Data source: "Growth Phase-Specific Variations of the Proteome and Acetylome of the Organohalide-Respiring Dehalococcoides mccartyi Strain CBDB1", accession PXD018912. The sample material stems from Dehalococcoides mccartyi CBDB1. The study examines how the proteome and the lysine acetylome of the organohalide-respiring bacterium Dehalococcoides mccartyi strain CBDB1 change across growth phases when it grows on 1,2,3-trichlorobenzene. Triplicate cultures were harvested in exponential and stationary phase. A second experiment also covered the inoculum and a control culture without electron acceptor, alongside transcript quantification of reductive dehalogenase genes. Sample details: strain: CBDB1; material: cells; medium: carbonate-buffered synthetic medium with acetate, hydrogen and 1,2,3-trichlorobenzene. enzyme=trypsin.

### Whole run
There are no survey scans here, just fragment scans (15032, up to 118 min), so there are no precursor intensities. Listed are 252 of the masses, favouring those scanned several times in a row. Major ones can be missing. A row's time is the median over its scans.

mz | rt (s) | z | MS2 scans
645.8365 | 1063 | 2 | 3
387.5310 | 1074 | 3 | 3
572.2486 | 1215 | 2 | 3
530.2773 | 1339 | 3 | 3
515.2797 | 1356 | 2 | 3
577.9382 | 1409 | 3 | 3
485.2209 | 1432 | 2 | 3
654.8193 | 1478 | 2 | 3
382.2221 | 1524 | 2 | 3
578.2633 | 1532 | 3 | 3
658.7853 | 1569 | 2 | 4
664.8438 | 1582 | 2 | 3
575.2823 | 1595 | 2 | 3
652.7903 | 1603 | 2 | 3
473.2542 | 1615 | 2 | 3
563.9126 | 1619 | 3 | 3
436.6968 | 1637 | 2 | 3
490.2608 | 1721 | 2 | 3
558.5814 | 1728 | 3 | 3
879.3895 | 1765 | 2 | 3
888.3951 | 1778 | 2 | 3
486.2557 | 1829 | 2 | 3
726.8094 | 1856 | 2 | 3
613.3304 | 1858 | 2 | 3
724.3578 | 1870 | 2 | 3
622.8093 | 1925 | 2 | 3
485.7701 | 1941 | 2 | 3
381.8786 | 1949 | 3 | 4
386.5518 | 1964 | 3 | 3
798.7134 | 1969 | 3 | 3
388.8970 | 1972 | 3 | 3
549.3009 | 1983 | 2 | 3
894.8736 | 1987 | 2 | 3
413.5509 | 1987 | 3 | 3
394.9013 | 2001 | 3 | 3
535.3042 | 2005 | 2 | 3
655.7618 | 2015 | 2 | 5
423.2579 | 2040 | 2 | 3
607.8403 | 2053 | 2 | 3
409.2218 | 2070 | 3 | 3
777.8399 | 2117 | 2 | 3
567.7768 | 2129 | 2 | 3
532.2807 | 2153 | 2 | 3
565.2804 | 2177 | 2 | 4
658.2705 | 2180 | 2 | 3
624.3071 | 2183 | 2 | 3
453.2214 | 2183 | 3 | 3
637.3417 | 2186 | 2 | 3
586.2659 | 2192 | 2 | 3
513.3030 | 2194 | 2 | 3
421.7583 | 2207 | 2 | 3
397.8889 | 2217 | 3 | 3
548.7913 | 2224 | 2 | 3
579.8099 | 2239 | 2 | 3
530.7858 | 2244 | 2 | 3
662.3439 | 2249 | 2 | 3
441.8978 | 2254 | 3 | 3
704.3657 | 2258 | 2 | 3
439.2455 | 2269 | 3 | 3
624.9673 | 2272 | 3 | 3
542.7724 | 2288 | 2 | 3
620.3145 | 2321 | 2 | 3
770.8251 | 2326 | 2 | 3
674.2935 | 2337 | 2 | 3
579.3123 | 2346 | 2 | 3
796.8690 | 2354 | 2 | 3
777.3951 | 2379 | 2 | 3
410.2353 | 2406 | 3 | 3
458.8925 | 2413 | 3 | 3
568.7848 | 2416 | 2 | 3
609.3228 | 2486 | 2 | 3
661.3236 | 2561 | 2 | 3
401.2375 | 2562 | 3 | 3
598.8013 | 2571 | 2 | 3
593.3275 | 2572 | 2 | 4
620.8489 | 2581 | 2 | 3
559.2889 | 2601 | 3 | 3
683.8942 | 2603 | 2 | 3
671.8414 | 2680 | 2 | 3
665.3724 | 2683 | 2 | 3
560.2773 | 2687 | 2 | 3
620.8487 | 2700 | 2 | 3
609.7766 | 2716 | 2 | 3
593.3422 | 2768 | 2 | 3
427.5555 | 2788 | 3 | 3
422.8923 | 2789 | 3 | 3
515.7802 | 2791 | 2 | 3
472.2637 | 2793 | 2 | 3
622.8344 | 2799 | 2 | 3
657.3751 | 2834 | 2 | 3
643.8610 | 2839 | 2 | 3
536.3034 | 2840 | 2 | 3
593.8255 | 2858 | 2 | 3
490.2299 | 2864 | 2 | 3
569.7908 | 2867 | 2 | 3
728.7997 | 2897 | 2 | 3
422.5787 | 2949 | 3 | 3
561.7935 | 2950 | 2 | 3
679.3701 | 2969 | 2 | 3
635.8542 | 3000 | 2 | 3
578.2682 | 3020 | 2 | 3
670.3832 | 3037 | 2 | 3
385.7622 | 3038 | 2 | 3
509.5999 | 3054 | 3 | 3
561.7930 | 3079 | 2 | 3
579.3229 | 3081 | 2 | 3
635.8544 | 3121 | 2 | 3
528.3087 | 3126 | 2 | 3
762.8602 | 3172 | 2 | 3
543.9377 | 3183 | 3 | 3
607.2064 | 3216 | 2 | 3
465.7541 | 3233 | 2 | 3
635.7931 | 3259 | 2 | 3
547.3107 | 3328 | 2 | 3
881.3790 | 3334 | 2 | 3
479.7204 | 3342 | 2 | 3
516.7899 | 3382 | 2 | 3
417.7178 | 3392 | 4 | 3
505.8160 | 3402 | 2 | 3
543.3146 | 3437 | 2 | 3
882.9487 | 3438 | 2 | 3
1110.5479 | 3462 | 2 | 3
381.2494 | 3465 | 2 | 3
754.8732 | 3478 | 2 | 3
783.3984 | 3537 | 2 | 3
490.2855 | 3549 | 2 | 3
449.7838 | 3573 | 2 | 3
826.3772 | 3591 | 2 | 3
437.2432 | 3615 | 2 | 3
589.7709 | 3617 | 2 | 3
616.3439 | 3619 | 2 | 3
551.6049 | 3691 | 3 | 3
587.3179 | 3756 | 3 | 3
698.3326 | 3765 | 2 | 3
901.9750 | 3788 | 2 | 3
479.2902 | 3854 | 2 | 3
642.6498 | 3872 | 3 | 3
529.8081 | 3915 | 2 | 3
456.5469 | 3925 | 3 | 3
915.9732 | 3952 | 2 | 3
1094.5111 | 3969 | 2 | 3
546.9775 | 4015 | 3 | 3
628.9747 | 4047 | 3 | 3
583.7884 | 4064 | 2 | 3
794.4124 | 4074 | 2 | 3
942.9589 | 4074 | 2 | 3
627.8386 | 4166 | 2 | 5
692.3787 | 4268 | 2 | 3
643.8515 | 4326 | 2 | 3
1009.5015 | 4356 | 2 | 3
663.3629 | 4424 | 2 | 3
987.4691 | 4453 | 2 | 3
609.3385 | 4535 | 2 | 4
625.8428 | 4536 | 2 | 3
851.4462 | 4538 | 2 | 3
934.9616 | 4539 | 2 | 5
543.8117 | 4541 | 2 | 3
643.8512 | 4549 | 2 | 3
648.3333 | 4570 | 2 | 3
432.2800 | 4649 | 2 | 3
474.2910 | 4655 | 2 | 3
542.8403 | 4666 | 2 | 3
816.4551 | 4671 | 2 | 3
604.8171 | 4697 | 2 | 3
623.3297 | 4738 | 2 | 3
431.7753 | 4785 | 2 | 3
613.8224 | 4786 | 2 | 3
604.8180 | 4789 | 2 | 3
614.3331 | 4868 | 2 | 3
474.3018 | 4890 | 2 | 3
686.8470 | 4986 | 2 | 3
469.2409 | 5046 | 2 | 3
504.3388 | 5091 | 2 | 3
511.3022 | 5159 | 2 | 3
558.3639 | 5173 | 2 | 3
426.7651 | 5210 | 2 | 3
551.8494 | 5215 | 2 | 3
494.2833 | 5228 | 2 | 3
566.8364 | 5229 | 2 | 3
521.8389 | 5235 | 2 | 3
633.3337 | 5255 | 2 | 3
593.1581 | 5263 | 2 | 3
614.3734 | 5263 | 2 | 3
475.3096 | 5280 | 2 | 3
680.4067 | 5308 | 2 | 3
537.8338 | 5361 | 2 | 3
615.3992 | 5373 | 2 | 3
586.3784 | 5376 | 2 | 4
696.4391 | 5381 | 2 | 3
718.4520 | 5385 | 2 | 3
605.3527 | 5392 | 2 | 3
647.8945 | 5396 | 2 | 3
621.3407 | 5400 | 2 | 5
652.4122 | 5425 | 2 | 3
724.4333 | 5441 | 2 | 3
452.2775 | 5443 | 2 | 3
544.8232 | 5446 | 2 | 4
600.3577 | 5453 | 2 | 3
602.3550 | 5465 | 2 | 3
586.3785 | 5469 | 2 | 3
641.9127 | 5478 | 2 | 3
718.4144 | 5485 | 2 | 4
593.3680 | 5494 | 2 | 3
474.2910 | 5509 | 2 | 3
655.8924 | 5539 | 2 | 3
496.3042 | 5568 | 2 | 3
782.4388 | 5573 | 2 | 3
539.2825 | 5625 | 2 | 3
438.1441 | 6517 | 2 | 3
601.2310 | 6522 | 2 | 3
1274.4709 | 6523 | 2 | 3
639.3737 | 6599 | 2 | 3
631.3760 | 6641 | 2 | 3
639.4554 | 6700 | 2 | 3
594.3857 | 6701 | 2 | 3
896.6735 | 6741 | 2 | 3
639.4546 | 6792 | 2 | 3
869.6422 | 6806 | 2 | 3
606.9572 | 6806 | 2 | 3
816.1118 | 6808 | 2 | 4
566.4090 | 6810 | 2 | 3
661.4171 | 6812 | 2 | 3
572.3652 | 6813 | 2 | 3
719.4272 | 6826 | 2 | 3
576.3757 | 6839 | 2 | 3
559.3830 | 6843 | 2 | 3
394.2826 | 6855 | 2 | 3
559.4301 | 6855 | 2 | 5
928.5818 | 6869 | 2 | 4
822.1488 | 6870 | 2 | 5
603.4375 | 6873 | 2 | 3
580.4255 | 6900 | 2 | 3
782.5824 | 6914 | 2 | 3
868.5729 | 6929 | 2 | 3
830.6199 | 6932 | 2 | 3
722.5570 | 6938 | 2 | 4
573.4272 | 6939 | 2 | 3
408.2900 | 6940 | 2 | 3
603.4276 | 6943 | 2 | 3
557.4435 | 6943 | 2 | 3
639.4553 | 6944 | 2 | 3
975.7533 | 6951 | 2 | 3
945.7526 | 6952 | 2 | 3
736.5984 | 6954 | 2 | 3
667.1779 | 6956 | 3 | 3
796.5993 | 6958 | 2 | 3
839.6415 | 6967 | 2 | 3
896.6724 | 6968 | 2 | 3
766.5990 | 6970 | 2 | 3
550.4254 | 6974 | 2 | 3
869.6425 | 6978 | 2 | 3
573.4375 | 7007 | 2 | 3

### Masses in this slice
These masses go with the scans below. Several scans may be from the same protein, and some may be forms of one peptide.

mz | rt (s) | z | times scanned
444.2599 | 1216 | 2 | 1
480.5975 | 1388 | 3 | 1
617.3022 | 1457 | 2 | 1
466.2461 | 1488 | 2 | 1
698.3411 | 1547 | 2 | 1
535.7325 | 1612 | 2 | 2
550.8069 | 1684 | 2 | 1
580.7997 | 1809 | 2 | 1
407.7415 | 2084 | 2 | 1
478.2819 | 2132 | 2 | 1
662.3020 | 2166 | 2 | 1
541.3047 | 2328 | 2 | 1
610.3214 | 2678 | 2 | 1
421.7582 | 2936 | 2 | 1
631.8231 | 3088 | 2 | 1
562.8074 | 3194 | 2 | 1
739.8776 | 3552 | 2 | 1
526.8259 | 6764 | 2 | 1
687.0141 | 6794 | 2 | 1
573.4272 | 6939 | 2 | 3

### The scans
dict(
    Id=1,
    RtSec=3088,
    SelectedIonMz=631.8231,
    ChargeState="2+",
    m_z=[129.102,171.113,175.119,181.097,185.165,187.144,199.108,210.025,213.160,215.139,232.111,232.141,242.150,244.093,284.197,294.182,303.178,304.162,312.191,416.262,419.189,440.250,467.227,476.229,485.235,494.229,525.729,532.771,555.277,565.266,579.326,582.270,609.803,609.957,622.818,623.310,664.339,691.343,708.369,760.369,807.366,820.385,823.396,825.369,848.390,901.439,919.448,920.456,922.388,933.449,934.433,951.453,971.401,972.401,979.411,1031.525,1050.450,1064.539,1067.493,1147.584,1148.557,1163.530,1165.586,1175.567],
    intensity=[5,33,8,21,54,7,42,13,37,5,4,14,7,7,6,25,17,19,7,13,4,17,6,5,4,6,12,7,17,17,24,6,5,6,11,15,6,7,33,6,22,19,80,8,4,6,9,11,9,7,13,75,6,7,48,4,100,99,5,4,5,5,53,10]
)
Peak labels:
* 175.119 = y1
* 232.141 = y2
* 303.178 = y3
* 416.262 = y4
* 579.326 = y5
* 708.369 = y6
* 823.396 = y7
* 951.453 = y8
* 476.229 = y8++
* 1064.539 = y9
* 532.771 = y9++
* 1165.586 = y10
* 199.108 = b2
* 312.191 = b3
* 440.250 = b4
* 555.277 = b5
* 691.343 = y6-NH3
* 933.449 = y8-H2O
* 934.433 = y8-NH3
* 467.227 = y8-H2O++
* 1147.584 = y10-H2O
* 1148.557 = y10-NH3
* 181.097 = b2-H2O
* 294.182 = b3-H2O
* 171.113 = a2
* 284.197 = a3
* 622.818 = prec-H2O++
* 623.310 = prec-NH3++
* 187.144 = internal TL-CO
* 215.139 = internal TL
* 242.150 = internal LQ
* 244.093 = internal QD
Assignment: PTLQDEYLAGR - 0.99
From: Uncharacterized protein (cbdbA868, A0A916NV07)

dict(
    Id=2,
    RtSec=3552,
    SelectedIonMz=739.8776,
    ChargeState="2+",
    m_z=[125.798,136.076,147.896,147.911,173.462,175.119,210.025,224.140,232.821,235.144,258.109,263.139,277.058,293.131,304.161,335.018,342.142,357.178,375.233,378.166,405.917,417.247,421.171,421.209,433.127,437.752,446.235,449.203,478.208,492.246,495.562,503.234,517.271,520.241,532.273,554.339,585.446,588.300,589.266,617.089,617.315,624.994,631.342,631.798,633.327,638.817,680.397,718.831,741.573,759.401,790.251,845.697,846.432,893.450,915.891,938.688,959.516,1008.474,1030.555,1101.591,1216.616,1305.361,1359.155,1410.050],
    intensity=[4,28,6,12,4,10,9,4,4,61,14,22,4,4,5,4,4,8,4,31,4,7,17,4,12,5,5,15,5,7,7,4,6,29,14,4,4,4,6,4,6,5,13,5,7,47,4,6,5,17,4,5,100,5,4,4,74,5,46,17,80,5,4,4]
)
Peak labels:
* 175.119 = y1
* 304.161 = y2
* 417.247 = y3
* 532.273 = y4
* 631.342 = y5
* 759.401 = y6
* 846.432 = y7
* 959.516 = y8
* 1030.555 = y9
* 1101.591 = y10
* 1216.616 = y11
* 263.139 = b2
* 378.166 = b3
* 449.203 = b4
* 520.241 = b5
* 633.327 = b6
* 235.144 = a2
* 421.209 = a4
* 492.246 = a5
* 258.109 = internal DAA
* 357.178 = internal VDAA
* 136.076 = imm. Y
Assignment: YVDAAISQVDIER - 0.99
From: Small ribosomal subunit protein uS3 (rpsC, Q3ZZL8)

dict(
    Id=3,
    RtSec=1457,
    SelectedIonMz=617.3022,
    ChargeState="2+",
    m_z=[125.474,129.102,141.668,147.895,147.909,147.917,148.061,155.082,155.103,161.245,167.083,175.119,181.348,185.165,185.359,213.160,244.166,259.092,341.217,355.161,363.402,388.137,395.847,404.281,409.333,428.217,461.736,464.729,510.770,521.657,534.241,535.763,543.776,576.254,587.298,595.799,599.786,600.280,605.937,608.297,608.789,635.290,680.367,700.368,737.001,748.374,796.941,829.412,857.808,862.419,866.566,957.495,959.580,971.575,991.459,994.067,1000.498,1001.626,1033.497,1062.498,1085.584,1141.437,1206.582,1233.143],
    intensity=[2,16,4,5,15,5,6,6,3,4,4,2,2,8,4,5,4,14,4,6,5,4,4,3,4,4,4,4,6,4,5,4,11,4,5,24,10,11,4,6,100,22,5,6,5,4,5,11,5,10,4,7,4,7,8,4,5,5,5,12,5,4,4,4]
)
Peak labels:
* 148.061 = y1
* 534.241 = y4
* 635.290 = y5
* 748.374 = y6
* 862.419 = y7
* 991.459 = y8
* 1062.498 = y9
* 700.368 = b6
* 957.495 = b8
* 543.776 = b9++
* 259.092 = y2-H2O
* 388.137 = y3-H2O
* 355.161 = b3-NH3
* 608.297 = prec-H2O++
* 608.789 = prec-NH3++
* 428.217 = internal AENI
Assignment: [+43.0058]-KAENITKEEE - 0.80 / K[+43.0058]AENITKEEE - 0.05
These differ only in where the modification sits.
From: Small ribosomal subunit protein uS3 (rpsC, Q3ZZL8)

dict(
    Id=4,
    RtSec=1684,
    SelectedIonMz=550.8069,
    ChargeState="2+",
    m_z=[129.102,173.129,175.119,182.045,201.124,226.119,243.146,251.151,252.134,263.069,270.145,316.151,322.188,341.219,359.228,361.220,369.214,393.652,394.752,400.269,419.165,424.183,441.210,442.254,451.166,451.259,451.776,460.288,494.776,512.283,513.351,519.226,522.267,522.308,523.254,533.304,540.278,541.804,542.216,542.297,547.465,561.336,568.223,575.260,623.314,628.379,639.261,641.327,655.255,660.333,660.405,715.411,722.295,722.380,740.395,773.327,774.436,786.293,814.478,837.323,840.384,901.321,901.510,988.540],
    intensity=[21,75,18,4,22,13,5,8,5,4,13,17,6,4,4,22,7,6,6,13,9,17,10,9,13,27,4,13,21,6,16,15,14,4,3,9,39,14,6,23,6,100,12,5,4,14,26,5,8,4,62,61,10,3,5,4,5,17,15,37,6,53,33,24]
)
Peak labels:
* 175.119 = y1
* 361.220 = y3
* 460.288 = y4
* 561.336 = y5
* 660.405 = y6
* 394.752 = y7++
* 451.776 = y8++
* 441.210 = b4
* 540.278 = b5
* 641.327 = b6
* 740.395 = b7
* 182.045 = b2-NH3
* 424.183 = b4-NH3
* 522.267 = b5-H2O
* 523.254 = b5-NH3
* 623.314 = b6-H2O
* 722.380 = b7-H2O
* 512.283 = a5
* 541.804 = prec-H2O++
* 542.297 = prec-NH3++
Assignment: [-17.0265]-QSNKVTVSVR - 0.99
From: Small ribosomal subunit protein uS3 (rpsC, Q3ZZL8)
Likely interfering peptide: SLDM[+15.9949]ADM[+15.9949]MR/2 at m/z 551.22, with b2 201.124, b3 316.151, y4 568.223, y5 639.261, y6 786.293, y7 901.321

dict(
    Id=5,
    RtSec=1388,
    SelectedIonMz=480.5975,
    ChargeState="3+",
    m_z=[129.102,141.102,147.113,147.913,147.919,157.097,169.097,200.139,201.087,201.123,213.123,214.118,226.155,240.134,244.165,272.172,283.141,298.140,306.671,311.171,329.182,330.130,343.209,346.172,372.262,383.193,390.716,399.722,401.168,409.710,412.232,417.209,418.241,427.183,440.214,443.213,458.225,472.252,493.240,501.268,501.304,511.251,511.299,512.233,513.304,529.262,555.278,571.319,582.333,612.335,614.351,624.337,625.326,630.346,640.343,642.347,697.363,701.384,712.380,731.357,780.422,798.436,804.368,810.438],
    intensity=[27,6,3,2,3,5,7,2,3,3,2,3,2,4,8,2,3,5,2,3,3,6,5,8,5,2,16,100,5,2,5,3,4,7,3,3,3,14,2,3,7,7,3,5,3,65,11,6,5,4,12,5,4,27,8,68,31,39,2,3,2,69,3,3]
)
Peak labels:
* 147.113 = y1
* 244.165 = y2
* 372.262 = y3
* 501.304 = y4
* 630.346 = y5
* 701.384 = y6
* 798.436 = y7
* 399.722 = y7++
* 200.139 = b2
* 329.182 = b3
* 529.262 = b5
* 642.347 = b6
* 810.438 = b8
* 129.102 = y1-H2O
* 226.155 = y2-H2O
* 612.335 = y5-H2O
* 306.671 = y5-H2O++
* 780.422 = y7-H2O
* 390.716 = y7-H2O++
* 311.171 = b3-H2O
* 383.193 = b4-NH3
* 511.251 = b5-H2O
* 512.233 = b5-NH3
* 624.337 = b6-H2O
* 625.326 = b6-NH3
* 501.268 = a5
* 614.351 = a6
* 141.102 = internal PA-CO
* 169.097 = internal PA
* 201.087 = internal AE
* 298.140 = internal PAE
* 330.130 = internal EAE
* 401.168 = internal AEAE
* 427.183 = internal PAEE
* 443.213 = internal EAEI
* 458.225 = internal AEEK
* 555.278 = internal PAEEK
Assignment: KAEAEIPAEEKPK - 0.99
From: Small ribosomal subunit protein uS3 (rpsC, Q3ZZL8)

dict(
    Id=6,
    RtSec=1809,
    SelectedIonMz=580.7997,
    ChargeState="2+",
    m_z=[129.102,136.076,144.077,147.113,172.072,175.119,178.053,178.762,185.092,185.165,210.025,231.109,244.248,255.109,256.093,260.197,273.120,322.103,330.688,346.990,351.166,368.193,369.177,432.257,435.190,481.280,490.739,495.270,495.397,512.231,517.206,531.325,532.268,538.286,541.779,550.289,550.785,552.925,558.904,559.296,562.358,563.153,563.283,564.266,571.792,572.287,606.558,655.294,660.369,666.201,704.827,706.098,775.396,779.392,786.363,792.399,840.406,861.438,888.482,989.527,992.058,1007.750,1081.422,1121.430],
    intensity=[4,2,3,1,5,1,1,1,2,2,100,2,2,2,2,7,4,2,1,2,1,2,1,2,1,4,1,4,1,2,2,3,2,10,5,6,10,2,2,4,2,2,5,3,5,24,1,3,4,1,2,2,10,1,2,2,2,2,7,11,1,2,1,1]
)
Peak labels: none made
Assignment: none found

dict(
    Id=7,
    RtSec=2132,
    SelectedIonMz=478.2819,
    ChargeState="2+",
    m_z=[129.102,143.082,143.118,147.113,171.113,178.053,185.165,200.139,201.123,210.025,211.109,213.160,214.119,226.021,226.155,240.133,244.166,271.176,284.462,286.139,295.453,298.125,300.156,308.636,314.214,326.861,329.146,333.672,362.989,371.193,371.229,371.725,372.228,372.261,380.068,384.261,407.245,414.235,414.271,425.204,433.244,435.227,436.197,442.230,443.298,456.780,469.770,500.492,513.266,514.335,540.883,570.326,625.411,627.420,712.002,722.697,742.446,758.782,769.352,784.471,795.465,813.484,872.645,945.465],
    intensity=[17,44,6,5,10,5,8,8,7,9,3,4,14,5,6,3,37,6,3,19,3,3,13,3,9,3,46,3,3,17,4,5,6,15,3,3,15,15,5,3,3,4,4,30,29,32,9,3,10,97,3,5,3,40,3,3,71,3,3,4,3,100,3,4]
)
Peak labels:
* 147.113 = y1
* 244.166 = y2
* 372.261 = y3
* 443.298 = y4
* 514.335 = y5
* 627.420 = y6
* 314.214 = y6++
* 742.446 = y7
* 371.725 = y7++
* 813.484 = y8
* 407.245 = y8++
* 143.082 = b1
* 214.119 = b2
* 329.146 = b3
* 442.230 = b4
* 513.266 = b5
* 129.102 = y1-H2O
* 226.155 = y2-H2O
* 414.235 = a4
* 469.770 = prec-NH3++
* 200.139 = internal AK
* 271.176 = internal AAK
* 300.156 = internal ADI
* 371.193 = internal ADIA
* 384.261 = internal IAAK
Assignment: [+43.0058]-VADIAAKPK - 0.85
From: Small ribosomal subunit protein uS3 (rpsC, Q3ZZL8)

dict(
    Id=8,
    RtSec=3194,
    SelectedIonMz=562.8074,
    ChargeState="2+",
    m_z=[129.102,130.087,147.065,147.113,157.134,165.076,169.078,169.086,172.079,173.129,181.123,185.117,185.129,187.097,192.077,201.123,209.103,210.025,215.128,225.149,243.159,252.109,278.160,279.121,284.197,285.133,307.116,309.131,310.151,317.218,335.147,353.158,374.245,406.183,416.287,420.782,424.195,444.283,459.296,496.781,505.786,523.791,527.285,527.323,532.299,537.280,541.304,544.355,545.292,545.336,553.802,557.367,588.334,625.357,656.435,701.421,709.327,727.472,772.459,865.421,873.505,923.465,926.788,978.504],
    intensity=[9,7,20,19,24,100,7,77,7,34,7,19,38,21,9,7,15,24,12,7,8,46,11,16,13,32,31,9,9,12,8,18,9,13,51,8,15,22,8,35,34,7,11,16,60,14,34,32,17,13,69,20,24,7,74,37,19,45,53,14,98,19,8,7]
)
Peak labels:
* 147.113 = y1
* 317.218 = y3
* 416.287 = y4
* 588.334 = y6
* 701.421 = y7
* 772.459 = y8
* 873.505 = y9
* 505.786 = y10++
* 252.109 = b2
* 353.158 = b3
* 424.195 = b4
* 537.280 = b5
* 709.327 = b7
* 865.421 = b9
* 978.504 = b10
* 129.102 = y1-H2O
* 130.087 = y1-NH3
* 496.781 = y10-H2O++
* 335.147 = b3-H2O
* 406.183 = b4-H2O
* 553.802 = prec-H2O++
* 310.151 = internal HTA
Assignment: [+43.0058]-AHTALGDVGIK - 0.80
From: Small ribosomal subunit protein uS3 (rpsC, Q3ZZL8), if the peptide is right

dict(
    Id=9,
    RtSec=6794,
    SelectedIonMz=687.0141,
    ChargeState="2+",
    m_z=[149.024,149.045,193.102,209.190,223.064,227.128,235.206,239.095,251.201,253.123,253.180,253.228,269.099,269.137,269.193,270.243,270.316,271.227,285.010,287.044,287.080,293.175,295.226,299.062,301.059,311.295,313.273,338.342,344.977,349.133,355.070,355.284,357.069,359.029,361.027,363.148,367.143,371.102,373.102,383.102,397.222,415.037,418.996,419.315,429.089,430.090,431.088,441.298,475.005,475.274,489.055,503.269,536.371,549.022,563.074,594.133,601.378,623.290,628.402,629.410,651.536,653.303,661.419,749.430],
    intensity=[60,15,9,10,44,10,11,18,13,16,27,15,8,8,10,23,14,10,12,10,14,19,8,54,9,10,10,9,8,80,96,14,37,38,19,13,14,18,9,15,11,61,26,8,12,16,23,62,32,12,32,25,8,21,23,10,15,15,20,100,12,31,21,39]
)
Peak labels: none made
Assignment: unassigned

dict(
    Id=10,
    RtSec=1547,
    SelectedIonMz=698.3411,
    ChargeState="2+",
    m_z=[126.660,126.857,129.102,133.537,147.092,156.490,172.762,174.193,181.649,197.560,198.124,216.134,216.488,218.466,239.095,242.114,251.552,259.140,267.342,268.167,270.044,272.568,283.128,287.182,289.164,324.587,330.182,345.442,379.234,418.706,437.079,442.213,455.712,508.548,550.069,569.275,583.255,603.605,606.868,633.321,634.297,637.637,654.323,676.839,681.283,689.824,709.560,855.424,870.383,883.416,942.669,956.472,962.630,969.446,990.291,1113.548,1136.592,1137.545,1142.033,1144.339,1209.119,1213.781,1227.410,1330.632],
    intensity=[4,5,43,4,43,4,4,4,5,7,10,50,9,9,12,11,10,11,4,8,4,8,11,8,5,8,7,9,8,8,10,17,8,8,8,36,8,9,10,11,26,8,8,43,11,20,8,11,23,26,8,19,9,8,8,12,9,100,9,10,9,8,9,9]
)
Peak labels: none made
Assignment: none found

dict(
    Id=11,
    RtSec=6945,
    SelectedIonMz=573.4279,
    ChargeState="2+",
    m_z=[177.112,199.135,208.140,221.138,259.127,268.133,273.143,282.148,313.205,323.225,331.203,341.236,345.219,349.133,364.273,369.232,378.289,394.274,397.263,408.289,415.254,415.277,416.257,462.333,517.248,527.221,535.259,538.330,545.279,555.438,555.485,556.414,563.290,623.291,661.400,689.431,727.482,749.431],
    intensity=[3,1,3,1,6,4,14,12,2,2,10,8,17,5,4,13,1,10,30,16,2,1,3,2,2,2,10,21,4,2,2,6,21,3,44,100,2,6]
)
Peak labels: none made
Assignment: no confident match

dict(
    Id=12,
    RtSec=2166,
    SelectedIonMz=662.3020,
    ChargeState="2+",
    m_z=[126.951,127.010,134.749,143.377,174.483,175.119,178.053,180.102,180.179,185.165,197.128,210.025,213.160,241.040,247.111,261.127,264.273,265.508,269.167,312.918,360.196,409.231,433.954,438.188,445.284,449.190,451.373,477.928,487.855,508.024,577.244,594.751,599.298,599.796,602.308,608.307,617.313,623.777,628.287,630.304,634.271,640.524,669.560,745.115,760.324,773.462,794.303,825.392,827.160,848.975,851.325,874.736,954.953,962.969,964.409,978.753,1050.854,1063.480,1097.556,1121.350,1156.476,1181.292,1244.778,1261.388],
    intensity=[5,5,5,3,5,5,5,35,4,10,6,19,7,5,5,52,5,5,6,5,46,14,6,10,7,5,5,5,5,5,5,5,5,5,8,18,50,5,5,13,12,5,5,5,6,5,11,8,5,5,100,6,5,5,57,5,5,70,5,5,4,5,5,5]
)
Peak labels:
* 175.119 = y1
* 449.190 = y4
* 577.244 = y5
* 634.271 = y6
* 794.303 = y7
* 851.325 = y8
* 964.409 = y9
* 1063.480 = y10
* 261.127 = b2
* 360.196 = b3
* 197.128 = b2-CH4SO
* 630.304 = prec-CH4SO++
* 185.165 = internal VI-CO
* 213.160 = internal VI
* 247.111 = internal M[+15.9949]V
Assignment: LM[+15.9949]VIGC[+57.0215]GQC[+57.0215]GGR - 0.99
From: Tubulin-like protein CetZ (cetZ, A0AB33HSY5)

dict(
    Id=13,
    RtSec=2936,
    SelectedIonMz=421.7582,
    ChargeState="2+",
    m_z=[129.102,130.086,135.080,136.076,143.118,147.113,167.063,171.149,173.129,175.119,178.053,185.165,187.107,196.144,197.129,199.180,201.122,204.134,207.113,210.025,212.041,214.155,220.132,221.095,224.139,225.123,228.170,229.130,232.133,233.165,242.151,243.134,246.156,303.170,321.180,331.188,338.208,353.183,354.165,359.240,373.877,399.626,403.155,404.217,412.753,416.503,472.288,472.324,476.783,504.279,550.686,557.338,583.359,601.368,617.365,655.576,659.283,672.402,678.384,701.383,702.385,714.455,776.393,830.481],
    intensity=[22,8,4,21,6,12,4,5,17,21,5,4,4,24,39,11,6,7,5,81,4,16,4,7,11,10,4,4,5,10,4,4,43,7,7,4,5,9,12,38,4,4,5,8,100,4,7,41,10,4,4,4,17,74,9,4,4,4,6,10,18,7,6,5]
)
Peak labels:
* 175.119 = y1
* 246.156 = y2
* 359.240 = y3
* 472.324 = y4
* 601.368 = y5
* 714.455 = y6
* 242.151 = b2
* 229.130 = y2-NH3
* 583.359 = y5-H2O
* 224.139 = b2-H2O
* 225.123 = b2-NH3
* 353.183 = b3-H2O
* 354.165 = b3-NH3
* 214.155 = a2
* 412.753 = prec-H2O++
* 243.134 = internal LE
Assignment: QLELLAR - 0.85 / QLELIAR - 0.15
Mass alone cannot separate the I and L versions.
From: DNA-binding response regulator (C1G86_1430, A0A142VBQ4)

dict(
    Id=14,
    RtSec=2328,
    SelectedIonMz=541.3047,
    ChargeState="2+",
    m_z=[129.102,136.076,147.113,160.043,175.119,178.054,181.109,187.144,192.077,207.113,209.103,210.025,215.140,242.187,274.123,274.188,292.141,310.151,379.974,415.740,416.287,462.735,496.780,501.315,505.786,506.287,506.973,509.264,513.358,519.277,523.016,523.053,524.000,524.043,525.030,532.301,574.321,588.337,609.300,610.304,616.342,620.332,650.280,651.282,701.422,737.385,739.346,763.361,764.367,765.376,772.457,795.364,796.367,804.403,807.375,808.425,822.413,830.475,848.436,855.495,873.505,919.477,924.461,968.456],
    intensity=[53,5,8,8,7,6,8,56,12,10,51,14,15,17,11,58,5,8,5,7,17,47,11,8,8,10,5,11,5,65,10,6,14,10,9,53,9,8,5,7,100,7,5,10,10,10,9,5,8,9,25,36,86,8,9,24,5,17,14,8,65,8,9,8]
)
Peak labels:
* 147.113 = y1
* 416.287 = y4
* 588.337 = y6
* 701.422 = y7
* 772.457 = y8
* 873.505 = y9
* 505.786 = y10++
* 209.103 = b2
* 310.151 = b3
* 822.413 = b9
* 129.102 = y1-H2O
* 242.187 = y2-H2O
* 855.495 = y9-H2O
* 496.780 = y10-H2O++
* 292.141 = b3-H2O
* 804.403 = b9-H2O
* 181.109 = a2
* 532.301 = prec-H2O++
* 506.287 = y10++ 13C
Assignment: AHTALGDVGIK - 0.99
From: Small ribosomal subunit protein uS3 (rpsC, Q3ZZL8)

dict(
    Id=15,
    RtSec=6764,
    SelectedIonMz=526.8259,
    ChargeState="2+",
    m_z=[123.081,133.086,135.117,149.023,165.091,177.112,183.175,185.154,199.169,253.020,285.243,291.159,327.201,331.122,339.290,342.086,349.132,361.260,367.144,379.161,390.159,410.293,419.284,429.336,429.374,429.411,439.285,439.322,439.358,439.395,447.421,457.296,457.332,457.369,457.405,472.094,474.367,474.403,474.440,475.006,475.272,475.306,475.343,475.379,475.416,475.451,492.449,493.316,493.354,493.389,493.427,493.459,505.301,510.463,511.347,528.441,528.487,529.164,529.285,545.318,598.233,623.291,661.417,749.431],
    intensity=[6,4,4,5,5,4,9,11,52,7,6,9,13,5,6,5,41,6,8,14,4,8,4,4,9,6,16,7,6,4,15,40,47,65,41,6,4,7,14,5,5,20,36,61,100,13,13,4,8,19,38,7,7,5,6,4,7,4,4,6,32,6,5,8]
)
Peak labels: none made
Assignment: unidentified

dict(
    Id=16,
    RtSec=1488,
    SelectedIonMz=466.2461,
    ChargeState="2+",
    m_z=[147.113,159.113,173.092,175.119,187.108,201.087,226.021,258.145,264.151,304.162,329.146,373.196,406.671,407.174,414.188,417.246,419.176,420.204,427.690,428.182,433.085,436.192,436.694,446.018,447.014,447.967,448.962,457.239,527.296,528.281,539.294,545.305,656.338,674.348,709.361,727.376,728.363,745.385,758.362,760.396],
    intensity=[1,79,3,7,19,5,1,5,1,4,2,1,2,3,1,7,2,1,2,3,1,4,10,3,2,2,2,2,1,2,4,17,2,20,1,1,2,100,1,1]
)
Peak labels:
* 175.119 = y1
* 304.162 = y2
* 417.246 = y3
* 545.305 = y4
* 674.348 = y5
* 745.385 = y6
* 373.196 = y6++
* 187.108 = b2
* 258.145 = b3
* 527.296 = y4-H2O
* 528.281 = y4-NH3
* 264.151 = y4-H2O++
* 656.338 = y5-H2O
* 727.376 = y6-H2O
* 728.363 = y6-NH3
* 159.113 = a2
* 457.239 = prec-H2O++
* 173.092 = internal AE-CO
* 201.087 = internal AE
* 329.146 = internal AEQ
Assignment: SVAEQIER - 0.99
From: Small ribosomal subunit protein uS3 (rpsC, Q3ZZL8)

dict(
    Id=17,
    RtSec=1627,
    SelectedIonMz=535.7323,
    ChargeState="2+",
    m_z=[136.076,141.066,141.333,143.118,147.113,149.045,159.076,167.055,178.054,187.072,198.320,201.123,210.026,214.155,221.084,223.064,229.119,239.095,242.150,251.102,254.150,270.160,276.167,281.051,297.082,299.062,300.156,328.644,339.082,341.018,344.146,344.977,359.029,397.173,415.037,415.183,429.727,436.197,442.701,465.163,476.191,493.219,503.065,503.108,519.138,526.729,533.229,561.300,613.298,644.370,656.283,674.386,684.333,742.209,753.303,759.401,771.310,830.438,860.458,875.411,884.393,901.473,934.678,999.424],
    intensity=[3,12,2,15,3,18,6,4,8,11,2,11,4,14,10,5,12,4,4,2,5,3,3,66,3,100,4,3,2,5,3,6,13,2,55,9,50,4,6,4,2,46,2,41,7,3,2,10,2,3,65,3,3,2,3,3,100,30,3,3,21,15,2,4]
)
Peak labels:
* 276.167 = y2
* 436.197 = y3
* 493.219 = y4
* 656.283 = y5
* 328.644 = y5++
* 771.310 = y6
* 884.393 = y7
* 442.701 = y7++
* 999.424 = y8
* 187.072 = b2
* 300.156 = b3
* 415.183 = b4
* 476.191 = y4-NH3
* 753.303 = y6-H2O
* 397.173 = b4-H2O
* 159.076 = a2
* 526.729 = prec-H2O++
* 344.146 = internal DID
* 136.076 = imm. Y
Assignment: ADIDYGC[+57.0215]TR - 0.99
From: Small ribosomal subunit protein uS3 (rpsC, Q3ZZL8)

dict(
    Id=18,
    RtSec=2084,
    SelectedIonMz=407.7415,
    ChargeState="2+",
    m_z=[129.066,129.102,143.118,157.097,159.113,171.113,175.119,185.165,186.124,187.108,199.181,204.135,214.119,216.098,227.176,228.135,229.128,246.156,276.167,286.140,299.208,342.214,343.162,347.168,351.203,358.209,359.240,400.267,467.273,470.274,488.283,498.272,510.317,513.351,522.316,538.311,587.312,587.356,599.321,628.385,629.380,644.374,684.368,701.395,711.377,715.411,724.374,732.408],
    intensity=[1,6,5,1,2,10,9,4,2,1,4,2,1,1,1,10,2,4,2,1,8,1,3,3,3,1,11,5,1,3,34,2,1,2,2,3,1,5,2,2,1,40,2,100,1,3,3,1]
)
Peak labels:
* 175.119 = y1
* 246.156 = y2
* 359.240 = y3
* 488.283 = y4
* 587.356 = y5
* 644.374 = y6
* 701.395 = y7
* 351.203 = y7++
* 171.113 = b2
* 228.135 = b3
* 229.128 = y2-NH3
* 342.214 = y3-NH3
* 470.274 = y4-H2O
* 684.368 = y7-NH3
* 143.118 = a2
* 129.102 = internal GV-CO
* 157.097 = internal GV
* 214.119 = internal GGV
* 286.140 = internal GVE
* 343.162 = internal GGVE
Assignment: LGGVEIAR - 0.99
From: Small ribosomal subunit protein uS3 (rpsC, Q3ZZL8)

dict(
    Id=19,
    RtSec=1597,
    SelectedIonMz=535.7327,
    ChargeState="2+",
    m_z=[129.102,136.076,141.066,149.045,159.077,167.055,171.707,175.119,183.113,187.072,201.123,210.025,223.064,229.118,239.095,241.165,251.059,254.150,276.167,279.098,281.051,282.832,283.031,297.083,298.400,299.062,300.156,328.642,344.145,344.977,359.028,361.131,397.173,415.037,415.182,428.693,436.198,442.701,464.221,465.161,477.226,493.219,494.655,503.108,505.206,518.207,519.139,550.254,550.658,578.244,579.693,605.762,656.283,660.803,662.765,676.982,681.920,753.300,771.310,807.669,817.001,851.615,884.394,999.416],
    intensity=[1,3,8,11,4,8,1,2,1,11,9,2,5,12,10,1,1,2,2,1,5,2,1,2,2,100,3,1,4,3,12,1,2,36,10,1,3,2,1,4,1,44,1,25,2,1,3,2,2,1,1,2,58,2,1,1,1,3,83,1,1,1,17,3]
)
Same precursor as scan 17. The peaks in common include that scan's y3, y4, y5, y5++, y6, y7, y7++ and y8.
Peak labels:
* 175.119 = y1
* 276.167 = y2
* 436.198 = y3
* 493.219 = y4
* 656.283 = y5
* 328.642 = y5++
* 771.310 = y6
* 884.394 = y7
* 442.701 = y7++
* 999.416 = y8
* 187.072 = b2
* 300.156 = b3
* 415.182 = b4
* 578.244 = b5
* 753.300 = y6-H2O
* 397.173 = b4-H2O
* 159.077 = a2
* 550.254 = a5
* 201.123 = internal DI-CO
* 229.118 = internal DI
* 279.098 = internal DY
* 344.145 = internal DID
* 136.076 = imm. Y
Assignment: ADIDYGC[+57.0215]TR - 0.99
From: Small ribosomal subunit protein uS3 (rpsC, Q3ZZL8)

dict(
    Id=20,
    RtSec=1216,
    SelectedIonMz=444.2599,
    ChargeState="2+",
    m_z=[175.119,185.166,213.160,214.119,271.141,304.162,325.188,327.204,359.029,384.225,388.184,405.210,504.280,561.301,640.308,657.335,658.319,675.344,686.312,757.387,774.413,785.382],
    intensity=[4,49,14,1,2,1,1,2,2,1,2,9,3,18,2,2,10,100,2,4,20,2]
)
Peak labels: none made
Assignment: unassigned
Several fragments fit a peptide of similar m/z: IVNGVTER/2 at m/z 444.25, with y1 175.119, b2 213.160, y2 304.162, b3 327.204, b4 384.225, y3 405.210, y4 504.280, y5 561.301, y6 675.344, y7 774.413

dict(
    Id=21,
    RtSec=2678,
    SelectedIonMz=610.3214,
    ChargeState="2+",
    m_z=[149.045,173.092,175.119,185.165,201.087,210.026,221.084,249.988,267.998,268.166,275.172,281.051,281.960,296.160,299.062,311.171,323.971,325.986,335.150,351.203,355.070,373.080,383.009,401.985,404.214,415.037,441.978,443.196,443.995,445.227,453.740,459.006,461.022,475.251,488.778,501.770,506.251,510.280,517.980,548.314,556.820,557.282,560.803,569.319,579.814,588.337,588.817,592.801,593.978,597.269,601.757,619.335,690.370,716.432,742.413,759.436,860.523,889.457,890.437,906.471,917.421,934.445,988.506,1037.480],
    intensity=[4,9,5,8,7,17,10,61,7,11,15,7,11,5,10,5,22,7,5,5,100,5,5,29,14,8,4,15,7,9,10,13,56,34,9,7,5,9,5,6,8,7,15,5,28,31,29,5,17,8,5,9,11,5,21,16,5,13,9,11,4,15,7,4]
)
Peak labels: none made
Assignment: none found

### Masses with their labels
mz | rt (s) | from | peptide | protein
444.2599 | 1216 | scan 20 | unlabelled | -
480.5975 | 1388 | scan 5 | KAEAEIPAEEKPK | rpsC
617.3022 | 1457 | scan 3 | [+43.0058]-KAENITKEEE (site uncertain) | rpsC
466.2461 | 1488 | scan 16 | SVAEQIER | rpsC
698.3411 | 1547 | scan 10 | unlabelled | -
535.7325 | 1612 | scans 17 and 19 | ADIDYGC[+57.0215]TR | rpsC
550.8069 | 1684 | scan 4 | [-17.0265]-QSNKVTVSVR | rpsC
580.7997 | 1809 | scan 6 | unlabelled | -
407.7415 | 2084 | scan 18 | LGGVEIAR | rpsC
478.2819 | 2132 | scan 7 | [+43.0058]-VADIAAKPK | rpsC
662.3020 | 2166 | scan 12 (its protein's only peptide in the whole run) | LM[+15.9949]VIGC[+57.0215]GQC[+57.0215]GGR | cetZ (rests on one peptide)
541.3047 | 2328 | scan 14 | AHTALGDVGIK | rpsC
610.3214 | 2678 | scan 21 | unlabelled | -
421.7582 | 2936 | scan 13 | QLELLAR | DNA-binding response regulator (A0A142VBQ4)
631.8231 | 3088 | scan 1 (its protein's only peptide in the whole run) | PTLQDEYLAGR | cbdbA868 (rests on one peptide)
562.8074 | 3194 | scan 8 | [+43.0058]-AHTALGDVGIK (uncertain) | rpsC, if the peptide is right
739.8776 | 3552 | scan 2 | YVDAAISQVDIER | rpsC
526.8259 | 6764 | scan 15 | unlabelled | -
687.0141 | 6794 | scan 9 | unlabelled | -
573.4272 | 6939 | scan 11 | unlabelled | -

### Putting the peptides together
- Scans 2, 3, 4, 5, 7, 14, 16, 17, 18 and 19: 9 peptides of Small ribosomal subunit protein uS3 (rpsC, Q3ZZL8). These scans cover residues 47-69, 119-126, 157-164, 180-199, 239-247, 252-264 and 269-278 of its 278 residues. Scan 8 may belong here too.